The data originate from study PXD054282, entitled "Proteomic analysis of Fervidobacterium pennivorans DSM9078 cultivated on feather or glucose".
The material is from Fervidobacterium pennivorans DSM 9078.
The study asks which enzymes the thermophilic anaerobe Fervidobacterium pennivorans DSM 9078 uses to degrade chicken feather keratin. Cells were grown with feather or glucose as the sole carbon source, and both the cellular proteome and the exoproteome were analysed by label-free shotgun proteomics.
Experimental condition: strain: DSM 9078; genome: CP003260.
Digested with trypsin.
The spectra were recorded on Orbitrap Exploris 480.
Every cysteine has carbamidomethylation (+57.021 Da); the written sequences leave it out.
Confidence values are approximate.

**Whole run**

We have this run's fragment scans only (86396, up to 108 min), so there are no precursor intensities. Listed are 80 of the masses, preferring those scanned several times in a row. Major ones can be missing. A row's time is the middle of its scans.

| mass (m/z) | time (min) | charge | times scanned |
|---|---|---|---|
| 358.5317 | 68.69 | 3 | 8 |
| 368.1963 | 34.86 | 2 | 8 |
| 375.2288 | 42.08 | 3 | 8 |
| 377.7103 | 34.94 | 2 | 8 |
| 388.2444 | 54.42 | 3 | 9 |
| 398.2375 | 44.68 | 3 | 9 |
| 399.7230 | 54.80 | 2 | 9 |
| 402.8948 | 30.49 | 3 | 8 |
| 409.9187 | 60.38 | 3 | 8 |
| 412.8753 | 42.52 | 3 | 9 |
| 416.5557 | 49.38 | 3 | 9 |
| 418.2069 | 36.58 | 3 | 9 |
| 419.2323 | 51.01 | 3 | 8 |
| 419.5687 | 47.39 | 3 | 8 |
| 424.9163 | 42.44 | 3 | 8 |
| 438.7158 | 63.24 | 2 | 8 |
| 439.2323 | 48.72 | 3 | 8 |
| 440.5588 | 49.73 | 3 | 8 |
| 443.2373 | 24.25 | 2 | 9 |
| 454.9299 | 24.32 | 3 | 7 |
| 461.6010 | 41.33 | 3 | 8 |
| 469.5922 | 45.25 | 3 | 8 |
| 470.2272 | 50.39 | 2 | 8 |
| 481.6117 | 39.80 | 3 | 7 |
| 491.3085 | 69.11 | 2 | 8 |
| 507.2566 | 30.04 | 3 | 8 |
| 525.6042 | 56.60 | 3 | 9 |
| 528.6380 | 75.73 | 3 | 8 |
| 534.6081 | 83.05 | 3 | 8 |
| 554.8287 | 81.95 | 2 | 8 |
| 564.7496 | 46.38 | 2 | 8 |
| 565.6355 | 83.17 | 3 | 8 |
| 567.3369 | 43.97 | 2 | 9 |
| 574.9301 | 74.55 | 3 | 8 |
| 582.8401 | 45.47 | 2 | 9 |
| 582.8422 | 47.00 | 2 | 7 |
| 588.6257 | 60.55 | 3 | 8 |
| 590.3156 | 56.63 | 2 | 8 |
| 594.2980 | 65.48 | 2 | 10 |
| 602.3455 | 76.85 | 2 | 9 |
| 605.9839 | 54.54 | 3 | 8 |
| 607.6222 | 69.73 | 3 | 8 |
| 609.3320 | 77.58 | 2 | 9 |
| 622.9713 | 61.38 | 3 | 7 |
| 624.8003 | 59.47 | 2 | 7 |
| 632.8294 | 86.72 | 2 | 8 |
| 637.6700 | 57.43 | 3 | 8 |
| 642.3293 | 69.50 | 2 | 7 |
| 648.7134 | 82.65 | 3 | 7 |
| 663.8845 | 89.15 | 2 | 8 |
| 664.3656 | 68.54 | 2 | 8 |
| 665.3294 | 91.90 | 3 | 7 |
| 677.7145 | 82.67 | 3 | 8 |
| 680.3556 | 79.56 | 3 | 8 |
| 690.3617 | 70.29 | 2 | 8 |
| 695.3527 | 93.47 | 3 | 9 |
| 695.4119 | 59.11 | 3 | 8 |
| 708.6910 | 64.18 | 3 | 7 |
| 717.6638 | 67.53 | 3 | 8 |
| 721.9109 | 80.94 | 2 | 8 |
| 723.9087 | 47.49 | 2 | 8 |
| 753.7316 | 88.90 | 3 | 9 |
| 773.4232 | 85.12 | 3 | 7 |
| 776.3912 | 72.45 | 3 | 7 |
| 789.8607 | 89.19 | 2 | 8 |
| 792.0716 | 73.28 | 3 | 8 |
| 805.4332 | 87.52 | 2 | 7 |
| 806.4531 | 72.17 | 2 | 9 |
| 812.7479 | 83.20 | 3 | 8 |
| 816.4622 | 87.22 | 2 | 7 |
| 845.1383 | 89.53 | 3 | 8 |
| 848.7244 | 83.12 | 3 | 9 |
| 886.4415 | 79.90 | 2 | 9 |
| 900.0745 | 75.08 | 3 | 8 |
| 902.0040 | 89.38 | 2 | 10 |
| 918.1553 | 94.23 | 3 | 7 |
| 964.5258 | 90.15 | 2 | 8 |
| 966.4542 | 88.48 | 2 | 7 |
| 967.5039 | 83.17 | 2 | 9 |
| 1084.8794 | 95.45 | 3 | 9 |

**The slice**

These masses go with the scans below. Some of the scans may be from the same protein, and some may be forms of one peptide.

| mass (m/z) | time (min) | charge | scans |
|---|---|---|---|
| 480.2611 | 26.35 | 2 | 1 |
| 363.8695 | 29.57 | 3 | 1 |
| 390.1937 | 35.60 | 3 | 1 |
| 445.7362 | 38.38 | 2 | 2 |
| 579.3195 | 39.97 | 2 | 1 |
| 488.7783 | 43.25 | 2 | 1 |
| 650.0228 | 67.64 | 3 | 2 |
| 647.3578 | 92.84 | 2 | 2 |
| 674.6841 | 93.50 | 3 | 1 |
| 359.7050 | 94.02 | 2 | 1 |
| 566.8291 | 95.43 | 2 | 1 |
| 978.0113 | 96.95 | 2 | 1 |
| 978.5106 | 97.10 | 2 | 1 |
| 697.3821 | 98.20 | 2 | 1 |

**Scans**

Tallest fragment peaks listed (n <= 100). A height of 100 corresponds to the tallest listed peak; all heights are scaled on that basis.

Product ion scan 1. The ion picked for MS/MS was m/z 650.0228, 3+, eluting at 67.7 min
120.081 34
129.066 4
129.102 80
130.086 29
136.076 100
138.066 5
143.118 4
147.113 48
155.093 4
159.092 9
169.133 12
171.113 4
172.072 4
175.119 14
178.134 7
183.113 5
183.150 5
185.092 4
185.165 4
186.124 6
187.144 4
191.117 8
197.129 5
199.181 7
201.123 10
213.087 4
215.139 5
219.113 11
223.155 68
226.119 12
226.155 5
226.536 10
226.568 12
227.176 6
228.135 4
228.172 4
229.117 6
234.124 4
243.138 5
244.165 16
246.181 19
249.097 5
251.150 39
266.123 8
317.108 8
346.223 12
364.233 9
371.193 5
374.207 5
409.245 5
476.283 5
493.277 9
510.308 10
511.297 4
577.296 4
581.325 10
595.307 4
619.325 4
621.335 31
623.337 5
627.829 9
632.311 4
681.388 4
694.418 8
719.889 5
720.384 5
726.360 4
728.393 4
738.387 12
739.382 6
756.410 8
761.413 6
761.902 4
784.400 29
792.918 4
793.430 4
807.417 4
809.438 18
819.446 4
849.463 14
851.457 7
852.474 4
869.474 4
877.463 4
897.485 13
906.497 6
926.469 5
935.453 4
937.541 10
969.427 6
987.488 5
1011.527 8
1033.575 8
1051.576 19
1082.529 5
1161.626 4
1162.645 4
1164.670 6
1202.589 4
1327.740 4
Peptide matches:
1. HILEQYLNKDLATYVK (confidence 75%)
2. HLLEQYLNKDLATYVK (confidence 25%)
Mass alone cannot separate the I and L versions.
From: Tm0771-like C-terminal domain-containing protein (Ferpe_0211, H9UA19)
Annotated peaks (best match): 136.08 imm Y; 129.10 y1-H2O; 223.16 a2; 147.11 y1; 251.15 b2; 621.34 b5; 784.40 b6; 130.09 y1-NH3; 1051.58 y9; 246.18 y2; 809.44 y7; 849.46 y14^2; 897.49 b7; 346.22 b3-H2O; 937.54 y8; 581.33 y5; 201.12 internal DL-CO; 493.28 b4; 627.83 b10^2; 364.23 b3; 1033.58 y9-H2O; 694.42 y6; 1011.53 b8; 756.41 a6; 199.18 internal IL-CO; 761.41 b13-H2O^2; 227.18 internal IL; 229.12 internal DL; 1164.67 y10; 371.19 internal LEQ; 409.25 y3; 720.38 b12^2 isotope; 719.89 b12^2; 728.39 y12^2; 228.14 internal LN; 228.17 y2-H2O; 1327.74 y11; 792.92 y13^2; 761.90 b13-NH3^2

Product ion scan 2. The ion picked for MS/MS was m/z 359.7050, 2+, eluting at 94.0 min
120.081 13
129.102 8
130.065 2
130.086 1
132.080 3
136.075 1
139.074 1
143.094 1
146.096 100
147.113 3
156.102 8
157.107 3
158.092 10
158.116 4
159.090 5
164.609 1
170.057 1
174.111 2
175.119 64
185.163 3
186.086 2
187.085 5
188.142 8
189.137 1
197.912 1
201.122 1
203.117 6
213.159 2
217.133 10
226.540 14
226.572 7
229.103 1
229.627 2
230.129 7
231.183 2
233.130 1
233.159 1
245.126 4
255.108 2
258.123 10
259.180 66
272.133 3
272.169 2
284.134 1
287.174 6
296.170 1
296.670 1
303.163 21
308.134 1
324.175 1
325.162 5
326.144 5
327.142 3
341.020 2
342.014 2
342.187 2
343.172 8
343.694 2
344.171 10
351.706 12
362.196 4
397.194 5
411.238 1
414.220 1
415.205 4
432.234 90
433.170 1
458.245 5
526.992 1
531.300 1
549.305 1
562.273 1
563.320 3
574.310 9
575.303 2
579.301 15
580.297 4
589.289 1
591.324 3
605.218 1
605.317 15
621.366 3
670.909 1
Peptide matches: unassigned

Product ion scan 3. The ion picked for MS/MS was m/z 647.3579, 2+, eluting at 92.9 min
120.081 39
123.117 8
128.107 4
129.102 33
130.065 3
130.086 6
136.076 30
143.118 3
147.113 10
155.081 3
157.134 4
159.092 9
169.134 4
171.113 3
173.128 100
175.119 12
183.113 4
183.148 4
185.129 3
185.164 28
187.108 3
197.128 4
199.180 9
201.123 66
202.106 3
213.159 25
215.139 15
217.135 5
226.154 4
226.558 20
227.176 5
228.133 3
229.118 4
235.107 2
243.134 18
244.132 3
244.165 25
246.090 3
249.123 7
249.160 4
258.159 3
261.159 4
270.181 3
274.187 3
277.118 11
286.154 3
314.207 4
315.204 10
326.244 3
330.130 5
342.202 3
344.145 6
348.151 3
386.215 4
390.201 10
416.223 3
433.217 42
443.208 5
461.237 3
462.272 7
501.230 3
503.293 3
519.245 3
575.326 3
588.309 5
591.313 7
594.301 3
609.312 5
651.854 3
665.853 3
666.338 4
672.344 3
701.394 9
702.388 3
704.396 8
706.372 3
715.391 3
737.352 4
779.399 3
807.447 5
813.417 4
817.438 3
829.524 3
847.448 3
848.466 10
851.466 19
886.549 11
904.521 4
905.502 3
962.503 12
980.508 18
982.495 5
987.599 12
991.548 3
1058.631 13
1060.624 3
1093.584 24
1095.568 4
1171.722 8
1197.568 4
Peptide matches:
1. TVIEFLEFAPK (confidence 99%)
From: Tm0771-like C-terminal domain-containing protein (Ferpe_0211, H9UA19)
Annotated peaks: 173.13 a2; 201.12 b2; 120.08 imm F; 129.10 y1-H2O; 244.17 y2; 1093.58 y9; 851.47 y7; 980.51 y8; 962.50 y8-H2O; 147.11 y1; 390.20 internal IEF; 315.20 y3; 704.40 y6; 591.31 y5; 462.27 y4; 130.09 y1-NH3; 183.11 b2-H2O; 314.21 b3; 226.15 y2-H2O; 461.24 internal LEFA; 342.20 internal VIE; 519.25 internal EFLE
Another precursor seems to contribute: VLIIDDVLATGGTALALKR, 3+, precursor 647.06. Ions: 175.12 y1; 213.16 b2; 326.24 b3; 829.52 y8; 886.55 y9; 987.60 y10; 1058.63 y11; 1171.72 y12

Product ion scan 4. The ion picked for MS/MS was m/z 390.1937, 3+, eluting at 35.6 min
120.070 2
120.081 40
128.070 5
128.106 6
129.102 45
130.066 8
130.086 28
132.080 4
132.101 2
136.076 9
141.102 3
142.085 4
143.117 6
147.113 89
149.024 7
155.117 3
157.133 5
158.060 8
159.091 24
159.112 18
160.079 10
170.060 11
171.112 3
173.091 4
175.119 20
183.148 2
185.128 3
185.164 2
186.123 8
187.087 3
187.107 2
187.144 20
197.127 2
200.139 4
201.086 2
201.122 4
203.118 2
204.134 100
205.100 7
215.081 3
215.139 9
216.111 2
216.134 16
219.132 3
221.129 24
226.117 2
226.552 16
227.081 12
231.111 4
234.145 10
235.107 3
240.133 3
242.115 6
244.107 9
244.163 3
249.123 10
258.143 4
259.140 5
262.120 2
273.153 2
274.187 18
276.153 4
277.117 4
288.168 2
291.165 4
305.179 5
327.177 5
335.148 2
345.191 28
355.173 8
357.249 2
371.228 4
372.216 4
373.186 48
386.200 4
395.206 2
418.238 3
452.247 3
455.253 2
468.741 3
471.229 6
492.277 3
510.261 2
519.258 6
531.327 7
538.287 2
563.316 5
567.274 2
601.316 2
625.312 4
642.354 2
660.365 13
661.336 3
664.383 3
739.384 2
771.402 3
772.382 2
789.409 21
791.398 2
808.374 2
Peptide matches:
1. MTFEEIRDK (confidence 99%)
From: Tm0771-like C-terminal domain-containing protein (Ferpe_0211, H9UA19)
Annotated peaks: 147.11 y1; 129.10 y1-H2O; 120.08 imm F; 130.09 y1-NH3; 789.41 y6; 660.37 y5; 205.10 a2; 531.33 y4; 519.26 y8^2; 386.20 y6-H2O^2; 468.74 y7^2; 215.08 b2-H2O; 771.40 y6-H2O; 418.24 y3; 395.21 y6^2; 510.26 y8-H2O^2; 772.38 y6-NH3; 642.35 y5-H2O

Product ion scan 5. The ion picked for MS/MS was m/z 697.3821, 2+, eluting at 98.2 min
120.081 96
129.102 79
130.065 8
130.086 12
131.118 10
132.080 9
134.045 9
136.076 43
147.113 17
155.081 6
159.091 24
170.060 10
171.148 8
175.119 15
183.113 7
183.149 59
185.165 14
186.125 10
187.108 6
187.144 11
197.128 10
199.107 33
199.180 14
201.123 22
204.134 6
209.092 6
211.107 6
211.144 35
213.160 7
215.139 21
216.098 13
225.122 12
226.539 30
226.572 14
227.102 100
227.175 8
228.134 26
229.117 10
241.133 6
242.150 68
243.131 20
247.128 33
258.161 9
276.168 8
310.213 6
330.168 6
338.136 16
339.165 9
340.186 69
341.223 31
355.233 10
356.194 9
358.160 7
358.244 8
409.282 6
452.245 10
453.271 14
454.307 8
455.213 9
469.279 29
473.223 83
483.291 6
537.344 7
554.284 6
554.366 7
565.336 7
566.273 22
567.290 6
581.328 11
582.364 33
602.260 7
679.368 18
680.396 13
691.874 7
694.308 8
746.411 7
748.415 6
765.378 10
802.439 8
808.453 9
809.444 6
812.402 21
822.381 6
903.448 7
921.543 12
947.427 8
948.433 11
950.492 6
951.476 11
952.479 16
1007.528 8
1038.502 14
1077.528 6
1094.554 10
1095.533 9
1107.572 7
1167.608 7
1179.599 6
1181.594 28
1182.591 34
Peptide matches:
1. LQVQLPIEPELD (confidence 99%)
From: Tm0771-like C-terminal domain-containing protein (Ferpe_0211, H9UA19)
Annotated peaks: 473.22 y4; 340.19 internal PIE; 242.15 b2; 247.13 y2; 582.36 b5; 341.22 b3; 469.28 b4; 812.40 y7; 679.37 internal PIEPEL; 453.27 internal LPIE; 225.12 b2-NH3; 921.54 b8; 452.25 b4-NH3; 229.12 y2-H2O; 356.19 internal QVQ; 134.05 y1; 455.21 y4-H2O; 358.16 y3-H2O; 565.34 b5-NH3; 602.26 y5; 554.37 a5

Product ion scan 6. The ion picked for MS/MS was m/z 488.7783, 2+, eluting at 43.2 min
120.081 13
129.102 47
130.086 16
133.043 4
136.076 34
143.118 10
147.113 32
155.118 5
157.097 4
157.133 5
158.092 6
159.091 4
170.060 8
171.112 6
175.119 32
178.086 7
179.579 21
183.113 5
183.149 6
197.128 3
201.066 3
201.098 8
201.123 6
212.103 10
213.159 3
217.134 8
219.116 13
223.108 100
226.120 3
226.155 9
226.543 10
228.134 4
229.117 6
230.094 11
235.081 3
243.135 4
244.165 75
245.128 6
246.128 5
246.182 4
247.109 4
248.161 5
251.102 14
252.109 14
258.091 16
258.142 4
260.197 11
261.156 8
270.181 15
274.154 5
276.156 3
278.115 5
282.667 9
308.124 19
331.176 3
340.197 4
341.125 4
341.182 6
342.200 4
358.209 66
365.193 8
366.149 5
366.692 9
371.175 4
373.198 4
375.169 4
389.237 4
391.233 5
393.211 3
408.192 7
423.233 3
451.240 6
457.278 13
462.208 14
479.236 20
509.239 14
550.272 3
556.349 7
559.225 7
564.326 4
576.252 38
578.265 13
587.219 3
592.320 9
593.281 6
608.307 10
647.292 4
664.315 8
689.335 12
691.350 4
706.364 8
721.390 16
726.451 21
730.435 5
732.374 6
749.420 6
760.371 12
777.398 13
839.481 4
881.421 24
Peptide matches:
1. SYGLVVPNK (confidence 99%)
From: Tm0771-like C-terminal domain-containing protein (Ferpe_0211, H9UA19)
Annotated peaks: 223.11 a2; 358.21 y3; 129.10 y1-H2O; 136.08 imm Y; 147.11 y1; 726.45 y7; 308.12 b3; 130.09 y1-NH3; 270.18 internal GLV; 251.10 b2; 457.28 y4; 261.16 y2; 556.35 y5; 341.18 y3-NH3; 340.20 y3-H2O

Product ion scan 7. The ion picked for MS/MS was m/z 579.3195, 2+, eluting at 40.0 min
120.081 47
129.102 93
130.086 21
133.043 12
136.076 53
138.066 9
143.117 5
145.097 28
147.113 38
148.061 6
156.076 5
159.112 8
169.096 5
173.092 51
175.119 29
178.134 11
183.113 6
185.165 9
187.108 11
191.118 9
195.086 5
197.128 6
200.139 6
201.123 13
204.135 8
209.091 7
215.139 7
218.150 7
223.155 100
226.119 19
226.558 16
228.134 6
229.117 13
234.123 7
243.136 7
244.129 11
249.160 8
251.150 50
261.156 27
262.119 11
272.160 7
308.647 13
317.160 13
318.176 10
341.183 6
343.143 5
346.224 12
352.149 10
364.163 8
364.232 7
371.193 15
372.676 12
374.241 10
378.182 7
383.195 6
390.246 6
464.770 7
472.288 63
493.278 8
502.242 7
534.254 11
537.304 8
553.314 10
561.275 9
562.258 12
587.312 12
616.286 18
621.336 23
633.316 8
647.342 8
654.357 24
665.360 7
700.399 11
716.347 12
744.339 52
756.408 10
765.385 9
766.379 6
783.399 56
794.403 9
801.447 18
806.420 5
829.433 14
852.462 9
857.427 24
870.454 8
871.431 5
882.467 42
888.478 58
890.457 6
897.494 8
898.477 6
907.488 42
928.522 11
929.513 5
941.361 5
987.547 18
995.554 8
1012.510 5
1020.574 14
Peptide matches:
1. HILEQYLNK (confidence 75%)
2. HLLEQYLNK (confidence 25%)
Mass alone cannot separate the I and L versions.
From: Tm0771-like C-terminal domain-containing protein (Ferpe_0211, H9UA19)
Annotated peaks (best match): 223.16 a2; 129.10 y1-H2O; 136.08 imm Y; 251.15 b2; 907.49 y7; 147.11 y1; 261.16 y2; 621.34 b5; 130.09 y1-NH3; 371.19 internal LEQ; 1020.57 y8; 346.22 b3-H2O; 244.13 y2-NH3; 534.25 internal LEQY; 374.24 y3; 794.40 y6; 493.28 b4; 537.30 y4; 364.23 b3; 665.36 y5; 890.46 y7-NH3
Another precursor seems to contribute: VRDMNQLVETYSKR, 3+, precursor 580.30. Ions: 175.12 y1; 390.25 y3; 502.24 b4; 553.31 y4; 616.29 b5; 654.36 y5; 783.40 y6; 857.43 b7; 882.47 y7; 995.55 y8

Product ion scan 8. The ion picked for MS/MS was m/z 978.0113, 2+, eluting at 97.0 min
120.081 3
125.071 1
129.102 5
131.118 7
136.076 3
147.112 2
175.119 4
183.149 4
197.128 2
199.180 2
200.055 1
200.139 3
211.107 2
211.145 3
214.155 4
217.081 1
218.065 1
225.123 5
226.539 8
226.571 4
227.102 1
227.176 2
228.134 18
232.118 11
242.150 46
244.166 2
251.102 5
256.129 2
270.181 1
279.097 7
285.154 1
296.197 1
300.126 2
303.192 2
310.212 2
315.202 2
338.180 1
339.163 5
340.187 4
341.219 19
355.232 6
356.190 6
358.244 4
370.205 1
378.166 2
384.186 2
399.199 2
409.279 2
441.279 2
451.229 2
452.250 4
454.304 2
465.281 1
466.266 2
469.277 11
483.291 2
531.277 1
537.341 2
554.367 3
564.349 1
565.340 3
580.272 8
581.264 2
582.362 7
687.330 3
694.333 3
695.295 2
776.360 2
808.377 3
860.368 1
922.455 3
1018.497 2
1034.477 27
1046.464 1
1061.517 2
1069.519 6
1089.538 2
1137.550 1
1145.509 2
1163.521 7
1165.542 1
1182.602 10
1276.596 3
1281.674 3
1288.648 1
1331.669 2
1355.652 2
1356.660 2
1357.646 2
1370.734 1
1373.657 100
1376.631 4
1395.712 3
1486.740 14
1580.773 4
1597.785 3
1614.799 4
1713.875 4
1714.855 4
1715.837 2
Relative to scan 5, the neutral mass is about 561.26 Da heavier. The peaks in common include that scan's b2, b3, b4 and b5. Moved by the same mass: that scan's y1 to 695.30 (y5 here), y2 to 808.38 (y6 here), y4 to 1034.48 (y8 here), y5 to 1163.52 (y9 here), y7 to 1373.66 (y11 here).
Peptide matches:
1. LQVQLPIEPELDEFER (confidence 99%)
From: Tm0771-like C-terminal domain-containing protein (Ferpe_0211, H9UA19)
Annotated peaks: 1373.66 y11; 242.15 b2; 1034.48 y8; 341.22 b3; 228.13 internal QV; 1486.74 y12; 469.28 b4; 580.27 y4; 1163.52 y9; 582.36 b5; 356.19 internal QVQ; 225.12 b2-NH3; 214.16 a2; 1614.80 y13; 1713.88 y14; 175.12 y1; 340.19 internal PIE; 183.15 internal LP-CO; 452.25 b4-NH3; 1597.79 y13-NH3; 120.08 imm F; 808.38 y6; 554.37 a5; 1276.60 y10; 687.33 y11^2; 200.14 internal QV-CO; 211.15 internal LP; 1356.66 y11-H2O isotope; 695.30 y5; 1355.65 y11-H2O; 441.28 a4; 1145.51 y9-H2O; 451.23 y3; 564.35 b5-H2O; 227.10 internal EP

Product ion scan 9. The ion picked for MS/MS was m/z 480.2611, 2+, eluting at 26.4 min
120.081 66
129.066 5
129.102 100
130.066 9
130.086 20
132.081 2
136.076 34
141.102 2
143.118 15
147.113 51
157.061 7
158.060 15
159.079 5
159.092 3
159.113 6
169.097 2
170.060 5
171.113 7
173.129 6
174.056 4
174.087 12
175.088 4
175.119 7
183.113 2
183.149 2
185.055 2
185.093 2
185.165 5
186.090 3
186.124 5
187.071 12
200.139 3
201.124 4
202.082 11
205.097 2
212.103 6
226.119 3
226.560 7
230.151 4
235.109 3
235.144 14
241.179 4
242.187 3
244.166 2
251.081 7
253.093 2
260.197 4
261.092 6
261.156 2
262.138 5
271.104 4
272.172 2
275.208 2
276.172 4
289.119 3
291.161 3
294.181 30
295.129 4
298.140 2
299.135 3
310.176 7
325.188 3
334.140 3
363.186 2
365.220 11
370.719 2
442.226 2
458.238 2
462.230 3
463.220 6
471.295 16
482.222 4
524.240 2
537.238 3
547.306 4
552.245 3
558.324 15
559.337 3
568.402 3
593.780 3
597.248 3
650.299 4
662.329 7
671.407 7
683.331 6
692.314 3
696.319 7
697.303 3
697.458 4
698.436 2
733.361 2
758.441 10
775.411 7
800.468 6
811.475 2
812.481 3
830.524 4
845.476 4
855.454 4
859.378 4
Peptide matches:
1. NSSLSPNLK (confidence 99%)
From: Tm0771-like C-terminal domain-containing protein (Ferpe_0211, H9UA19)
Annotated peaks: 129.10 y1-H2O; 147.11 y1; 130.09 y1-NH3; 471.30 y4; 558.32 y5; 174.09 a2; 202.08 b2; 758.44 y7; 671.41 y6; 260.20 y2; 175.09 a2 isotope; 845.48 y8; 271.10 b3-H2O; 325.19 internal PNL; 242.19 y2-H2O; 299.14 internal SPN; 370.72 y7-H2O^2; 185.06 b2-NH3

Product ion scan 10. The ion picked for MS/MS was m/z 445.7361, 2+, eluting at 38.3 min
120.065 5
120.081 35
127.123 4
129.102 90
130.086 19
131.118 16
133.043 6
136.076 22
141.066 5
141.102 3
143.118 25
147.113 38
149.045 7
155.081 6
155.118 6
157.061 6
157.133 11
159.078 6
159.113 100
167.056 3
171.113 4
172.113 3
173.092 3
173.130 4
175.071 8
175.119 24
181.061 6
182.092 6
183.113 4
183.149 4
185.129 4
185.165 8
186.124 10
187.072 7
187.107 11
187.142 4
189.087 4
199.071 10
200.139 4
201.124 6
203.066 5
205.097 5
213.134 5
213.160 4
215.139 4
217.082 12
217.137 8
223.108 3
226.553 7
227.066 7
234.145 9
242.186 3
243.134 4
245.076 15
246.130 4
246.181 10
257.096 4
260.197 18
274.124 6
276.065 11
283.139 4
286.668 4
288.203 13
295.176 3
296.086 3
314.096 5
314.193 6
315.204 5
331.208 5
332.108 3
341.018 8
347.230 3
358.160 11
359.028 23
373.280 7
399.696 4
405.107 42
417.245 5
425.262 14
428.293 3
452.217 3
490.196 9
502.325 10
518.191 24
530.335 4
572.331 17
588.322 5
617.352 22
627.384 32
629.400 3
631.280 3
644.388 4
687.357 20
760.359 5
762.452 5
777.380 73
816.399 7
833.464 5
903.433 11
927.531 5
Peptide matches:
1. ICDEILK (confidence 95%)
From: Tm0771-like C-terminal domain-containing protein (Ferpe_0211, H9UA19)
Annotated peaks: 129.10 y1-H2O; 777.38 y6; 405.11 internal CDE; 147.11 y1; 518.19 b4; 617.35 y5; 130.09 y1-NH3; 260.20 y2; 358.16 internal DEI; 502.33 y4; 490.20 a4; 373.28 y3; 133.04 imm C(cam); 274.12 b2; 760.36 y6-NH3; 246.13 a2; 242.19 y2-H2O; 631.28 b5

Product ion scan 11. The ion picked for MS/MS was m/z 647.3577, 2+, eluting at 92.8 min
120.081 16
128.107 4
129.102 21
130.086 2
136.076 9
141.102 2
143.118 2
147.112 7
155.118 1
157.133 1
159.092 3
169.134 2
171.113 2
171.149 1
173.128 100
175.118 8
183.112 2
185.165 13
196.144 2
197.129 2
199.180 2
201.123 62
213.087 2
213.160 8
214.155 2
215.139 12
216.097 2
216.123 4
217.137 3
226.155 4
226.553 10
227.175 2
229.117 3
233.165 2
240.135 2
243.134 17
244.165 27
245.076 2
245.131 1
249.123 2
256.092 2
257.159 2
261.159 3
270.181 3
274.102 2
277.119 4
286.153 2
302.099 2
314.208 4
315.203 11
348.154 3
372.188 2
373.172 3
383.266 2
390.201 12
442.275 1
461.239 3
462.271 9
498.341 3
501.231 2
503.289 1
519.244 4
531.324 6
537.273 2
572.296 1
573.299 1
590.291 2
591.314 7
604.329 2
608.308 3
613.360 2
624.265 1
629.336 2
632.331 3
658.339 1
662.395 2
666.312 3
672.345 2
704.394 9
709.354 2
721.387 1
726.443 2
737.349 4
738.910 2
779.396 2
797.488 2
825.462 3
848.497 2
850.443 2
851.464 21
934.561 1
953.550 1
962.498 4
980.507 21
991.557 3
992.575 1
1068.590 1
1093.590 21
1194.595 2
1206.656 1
The same precursor as scan 3 and at about the same time. Recurring here: that scan's y2, y3, y4, y5, y6, y7, y8 and y9.
Peptide matches:
1. TVIEFLEFAPK (confidence 99%)
From: Tm0771-like C-terminal domain-containing protein (Ferpe_0211, H9UA19)
Annotated peaks: 173.13 a2; 201.12 b2; 244.17 y2; 851.46 y7; 1093.59 y9; 980.51 y8; 129.10 y1-H2O; 243.13 internal IE; 120.08 imm F; 185.17 internal VI-CO; 215.14 internal IE-CO; 390.20 internal IEF; 315.20 y3; 462.27 y4; 704.39 y6; 213.16 internal VI; 591.31 y5; 147.11 y1; 226.16 y2-H2O; 519.24 internal EFLE; 277.12 internal EF; 962.50 y8-H2O; 314.21 b3; 461.24 internal LEFA; 348.15 internal EFA; 261.16 internal FL; 183.11 b2-H2O; 233.17 internal FL-CO; 130.09 y1-NH3; 249.12 internal EF-CO; 372.19 internal IEF-H2O; 537.27 internal FLEF; 573.30 y5-H2O; 503.29 internal IEFL

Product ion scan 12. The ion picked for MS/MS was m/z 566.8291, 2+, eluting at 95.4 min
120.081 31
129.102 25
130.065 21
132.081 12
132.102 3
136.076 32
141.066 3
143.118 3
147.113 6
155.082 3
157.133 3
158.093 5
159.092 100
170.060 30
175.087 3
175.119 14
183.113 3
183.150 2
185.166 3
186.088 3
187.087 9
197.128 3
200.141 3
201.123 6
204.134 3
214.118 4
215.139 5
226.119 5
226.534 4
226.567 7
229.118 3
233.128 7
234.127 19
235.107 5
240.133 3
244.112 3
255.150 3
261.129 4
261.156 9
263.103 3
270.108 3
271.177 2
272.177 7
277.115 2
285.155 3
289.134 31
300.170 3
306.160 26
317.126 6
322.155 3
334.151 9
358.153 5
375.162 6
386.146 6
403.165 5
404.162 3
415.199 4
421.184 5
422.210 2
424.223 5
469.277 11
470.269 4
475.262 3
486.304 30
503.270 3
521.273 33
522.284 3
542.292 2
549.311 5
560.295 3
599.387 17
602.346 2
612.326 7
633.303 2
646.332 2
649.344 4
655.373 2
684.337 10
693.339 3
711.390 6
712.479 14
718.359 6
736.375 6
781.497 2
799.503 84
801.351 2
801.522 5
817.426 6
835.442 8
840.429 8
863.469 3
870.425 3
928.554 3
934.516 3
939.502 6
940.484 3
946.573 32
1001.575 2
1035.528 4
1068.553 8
Peptide matches:
1. WFSLLPTIR (confidence 99%)
From: Tm0771-like C-terminal domain-containing protein (Ferpe_0211, H9UA19)
Annotated peaks: 159.09 imm W; 799.50 y7; 946.57 y8; 120.08 imm F; 486.30 y4; 306.16 a2; 599.39 y5; 712.48 y6; 175.12 y1; 469.28 y4-NH3; 201.12 internal SL; 215.14 internal TI; 235.11 internal FS; 421.18 b3; 158.09 y1-NH3; 197.13 internal TI-H2O; 928.55 y8-H2O; 183.11 internal SL-H2O; 271.18 y2-NH3; 781.50 y7-H2O

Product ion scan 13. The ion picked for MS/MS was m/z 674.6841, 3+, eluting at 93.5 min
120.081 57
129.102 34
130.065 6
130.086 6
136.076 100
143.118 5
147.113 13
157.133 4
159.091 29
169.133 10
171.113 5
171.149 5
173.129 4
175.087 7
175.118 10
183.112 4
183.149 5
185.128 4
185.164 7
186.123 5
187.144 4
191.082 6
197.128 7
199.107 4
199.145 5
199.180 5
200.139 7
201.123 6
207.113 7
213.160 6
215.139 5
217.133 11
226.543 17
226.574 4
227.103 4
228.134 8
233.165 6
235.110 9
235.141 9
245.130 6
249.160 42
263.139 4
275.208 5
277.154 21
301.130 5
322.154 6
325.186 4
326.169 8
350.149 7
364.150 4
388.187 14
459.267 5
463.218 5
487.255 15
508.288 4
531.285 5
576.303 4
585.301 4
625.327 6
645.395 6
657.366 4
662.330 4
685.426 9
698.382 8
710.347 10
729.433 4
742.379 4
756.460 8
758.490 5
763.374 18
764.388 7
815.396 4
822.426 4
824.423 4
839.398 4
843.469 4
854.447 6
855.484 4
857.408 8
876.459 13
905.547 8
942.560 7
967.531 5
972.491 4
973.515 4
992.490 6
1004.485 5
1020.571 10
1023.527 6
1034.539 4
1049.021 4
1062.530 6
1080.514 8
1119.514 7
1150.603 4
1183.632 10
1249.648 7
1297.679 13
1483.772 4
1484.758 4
Peptide matches:
1. YLVYWNYDFLEQIKK (confidence 99%)
From: Tm0771-like C-terminal domain-containing protein (Ferpe_0211, H9UA19)
Annotated peaks: 136.08 imm Y; 120.08 imm F; 249.16 a2; 129.10 y1-H2O; 159.09 imm W; 277.15 b2; 1297.68 y10; 147.11 y1; 1183.63 y9; 1020.57 y8; 905.55 y7; 130.09 y1-NH3; 645.40 y5; 758.49 y6; 275.21 y2; 742.38 y11^2; 815.40 y12-NH3^2; 1483.77 y11; 839.40 b6

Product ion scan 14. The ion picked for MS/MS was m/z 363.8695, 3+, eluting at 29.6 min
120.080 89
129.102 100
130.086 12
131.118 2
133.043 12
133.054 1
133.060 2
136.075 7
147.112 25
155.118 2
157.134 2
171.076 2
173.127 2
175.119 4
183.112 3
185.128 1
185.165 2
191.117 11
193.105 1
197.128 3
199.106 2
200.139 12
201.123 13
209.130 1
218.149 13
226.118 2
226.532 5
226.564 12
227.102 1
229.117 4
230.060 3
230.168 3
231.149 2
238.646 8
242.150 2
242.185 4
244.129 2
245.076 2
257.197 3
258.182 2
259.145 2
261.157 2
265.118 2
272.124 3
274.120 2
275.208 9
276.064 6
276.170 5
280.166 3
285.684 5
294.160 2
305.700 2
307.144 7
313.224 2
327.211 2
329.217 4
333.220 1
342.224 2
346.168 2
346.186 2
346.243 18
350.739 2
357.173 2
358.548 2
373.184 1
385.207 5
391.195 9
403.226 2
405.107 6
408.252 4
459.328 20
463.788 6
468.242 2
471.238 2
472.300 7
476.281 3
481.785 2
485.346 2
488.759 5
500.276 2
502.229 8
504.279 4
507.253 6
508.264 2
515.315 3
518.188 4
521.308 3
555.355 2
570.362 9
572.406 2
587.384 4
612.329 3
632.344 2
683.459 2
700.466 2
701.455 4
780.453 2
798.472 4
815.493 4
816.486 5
Against scan 10, the neutral mass is about 199.13 Da heavier. The peaks in common include that scan's b2, b4 and y1. Moved by the same mass: scan 10's y2 to 459.33 (y4 here), y3 to 572.41 (y5 here), y4 to 701.46 (y6 here), y5 to 816.49 (y7 here).
Peptide matches:
1. ICDEILKAK (confidence 99%)
From: Tm0771-like C-terminal domain-containing protein (Ferpe_0211, H9UA19)
Annotated peaks: 129.10 y1-H2O; 147.11 y1; 459.33 y4; 346.24 y3; 201.12 y2-NH3; 218.15 y2; 130.09 y1-NH3; 133.04 imm C(cam); 200.14 y2-H2O; 405.11 internal CDE; 816.49 y7; 488.76 y8^2; 798.47 y7-H2O; 329.22 y3-NH3; 701.46 y6; 518.19 b4; 230.17 y4^2; 313.22 internal LKA; 572.41 y5; 274.12 b2; 342.22 y6-H2O^2

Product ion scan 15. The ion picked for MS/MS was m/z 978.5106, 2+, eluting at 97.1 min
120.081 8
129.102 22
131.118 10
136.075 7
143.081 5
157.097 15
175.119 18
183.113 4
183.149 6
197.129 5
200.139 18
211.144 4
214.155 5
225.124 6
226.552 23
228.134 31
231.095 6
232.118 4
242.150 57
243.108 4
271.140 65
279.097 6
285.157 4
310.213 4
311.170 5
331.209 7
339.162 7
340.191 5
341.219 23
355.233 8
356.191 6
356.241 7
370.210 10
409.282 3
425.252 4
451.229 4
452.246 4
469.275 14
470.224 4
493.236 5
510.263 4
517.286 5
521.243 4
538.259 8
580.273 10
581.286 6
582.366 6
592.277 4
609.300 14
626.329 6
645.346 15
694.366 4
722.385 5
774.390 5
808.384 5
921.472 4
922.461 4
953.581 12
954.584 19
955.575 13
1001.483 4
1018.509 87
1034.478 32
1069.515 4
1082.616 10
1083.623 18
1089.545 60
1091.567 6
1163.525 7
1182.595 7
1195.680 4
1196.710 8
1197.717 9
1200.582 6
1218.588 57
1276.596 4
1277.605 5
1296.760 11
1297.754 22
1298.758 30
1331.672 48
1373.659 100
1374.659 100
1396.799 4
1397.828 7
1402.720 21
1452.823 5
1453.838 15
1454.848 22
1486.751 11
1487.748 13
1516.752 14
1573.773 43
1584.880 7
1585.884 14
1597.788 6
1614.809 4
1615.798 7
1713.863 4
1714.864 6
Peptide matches:
1. LQVQLPIEPELDEFER with an M+1 precursor (confidence 99%)
From: Tm0771-like C-terminal domain-containing protein (Ferpe_0211, H9UA19)
Annotated peaks: 1374.66 y11 isotope; 1373.66 y11; 242.15 b2; 1034.48 y8; 341.22 b3; 175.12 y1; 469.28 b4; 1487.75 b13-NH3; 1486.75 y12; 580.27 y4; 120.08 imm F; 1163.53 y9; 582.37 b5; 225.12 b2-NH3; 356.19 internal QVQ; 1714.86 y14 isotope; 1597.79 y13-NH3; 214.16 a2; 808.38 y6; 1277.61 y10 isotope; 1713.86 y14; 1614.81 y13; 452.25 b4-NH3; 921.47 y15^2; 451.23 y3; 1276.60 y10

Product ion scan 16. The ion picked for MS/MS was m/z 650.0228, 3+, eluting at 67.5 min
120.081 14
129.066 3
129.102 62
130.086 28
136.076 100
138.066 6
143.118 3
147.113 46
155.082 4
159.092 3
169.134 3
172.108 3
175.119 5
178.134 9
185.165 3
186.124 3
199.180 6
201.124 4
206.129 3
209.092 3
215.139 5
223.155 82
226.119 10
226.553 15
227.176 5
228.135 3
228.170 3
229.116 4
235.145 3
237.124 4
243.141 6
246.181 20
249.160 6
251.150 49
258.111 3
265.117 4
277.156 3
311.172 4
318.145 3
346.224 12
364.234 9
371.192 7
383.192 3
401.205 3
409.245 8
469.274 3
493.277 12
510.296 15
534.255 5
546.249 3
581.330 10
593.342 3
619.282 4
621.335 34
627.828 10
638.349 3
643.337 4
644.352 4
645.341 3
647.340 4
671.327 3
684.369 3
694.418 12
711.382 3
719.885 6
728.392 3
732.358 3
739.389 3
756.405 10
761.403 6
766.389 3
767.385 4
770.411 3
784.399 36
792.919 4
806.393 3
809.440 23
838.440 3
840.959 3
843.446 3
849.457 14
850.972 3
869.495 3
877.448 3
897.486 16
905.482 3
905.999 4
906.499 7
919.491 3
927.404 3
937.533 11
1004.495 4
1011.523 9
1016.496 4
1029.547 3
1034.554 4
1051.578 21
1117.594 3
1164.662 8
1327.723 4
Peptide matches:
1. HILEQYLNKDLATYVK (confidence 75%)
2. HLLEQYLNKDLATYVK (confidence 25%)
Mass alone cannot separate the I and L versions.
From: Tm0771-like C-terminal domain-containing protein (Ferpe_0211, H9UA19)
Annotated peaks (best match): 136.08 imm Y; 223.16 a2; 129.10 y1-H2O; 251.15 b2; 147.11 y1; 784.40 b6; 621.34 b5; 130.09 y1-NH3; 809.44 y7; 1051.58 y9; 246.18 y2; 897.49 b7; 510.30 y4; 849.46 y14^2; 694.42 y6; 346.22 b3-H2O; 493.28 b4; 937.53 y8; 627.83 b10^2; 756.41 a6; 581.33 y5; 1011.52 b8; 364.23 b3; 1164.66 y10; 409.25 y3; 371.19 internal LEQ; 906.50 y15^2 isotope; 761.40 b13-H2O^2; 199.18 internal IL-CO; 719.89 b12^2; 249.16 internal YL-CO; 534.26 internal LEQY; 227.18 internal IL; 906.00 y15^2; 792.92 y13^2; 201.12 internal DL-CO; 1034.55 y9-NH3; 644.35 precursor-NH3^3; 1327.72 y11; 229.12 internal DL; 265.12 internal TY; 237.12 internal TY-CO; 311.17 b5^2; 228.17 y2-H2O; 258.11 internal EQ; 770.41 b13^2; 228.14 internal LN; 277.16 internal YL; 684.37 b11^2; 728.39 y12^2; 766.39 b6-H2O; 401.21 internal DLAT; 469.27 y8^2; 593.34 a5

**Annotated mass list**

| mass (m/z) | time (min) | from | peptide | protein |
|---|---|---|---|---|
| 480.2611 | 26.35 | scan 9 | NSSLSPNLK | Tm0771-like C-terminal domain-containing protein (H9UA19) |
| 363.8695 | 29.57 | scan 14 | ICDEILKAK | Tm0771-like C-terminal domain-containing protein (H9UA19) |
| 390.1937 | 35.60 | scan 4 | MTFEEIRDK | Tm0771-like C-terminal domain-containing protein (H9UA19) |
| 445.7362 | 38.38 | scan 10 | ICDEILK | Tm0771-like C-terminal domain-containing protein (H9UA19) |
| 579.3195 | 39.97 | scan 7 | HILEQYLNK (I or L uncertain) | Tm0771-like C-terminal domain-containing protein (H9UA19) |
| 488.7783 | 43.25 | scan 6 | SYGLVVPNK | Tm0771-like C-terminal domain-containing protein (H9UA19) |
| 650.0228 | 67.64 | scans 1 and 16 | HILEQYLNKDLATYVK (I or L uncertain) | Tm0771-like C-terminal domain-containing protein (H9UA19) |
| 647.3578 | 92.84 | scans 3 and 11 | TVIEFLEFAPK | Tm0771-like C-terminal domain-containing protein (H9UA19) |
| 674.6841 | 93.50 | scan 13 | YLVYWNYDFLEQIKK | Tm0771-like C-terminal domain-containing protein (H9UA19) |
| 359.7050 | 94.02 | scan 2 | not assigned | - |
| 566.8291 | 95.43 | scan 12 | WFSLLPTIR | Tm0771-like C-terminal domain-containing protein (H9UA19) |
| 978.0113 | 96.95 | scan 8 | LQVQLPIEPELDEFER | Tm0771-like C-terminal domain-containing protein (H9UA19) |
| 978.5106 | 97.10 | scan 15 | LQVQLPIEPELDEFER with an M+1 precursor | Tm0771-like C-terminal domain-containing protein (H9UA19) |
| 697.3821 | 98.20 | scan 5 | LQVQLPIEPELD | Tm0771-like C-terminal domain-containing protein (H9UA19) |

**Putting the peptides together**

- Scans 1, 3, 4, 5, 6, 7, 8, 9, 10, 11, 12, 13, 14, 15 and 16: 12 peptides of Tm0771-like C-terminal domain-containing protein (Ferpe_0211, H9UA19). These scans cover residues 1-9, 19-27, 62-72, 114-122, 128-158, 191-206, 234-242 and 248-256 of its 278 residues.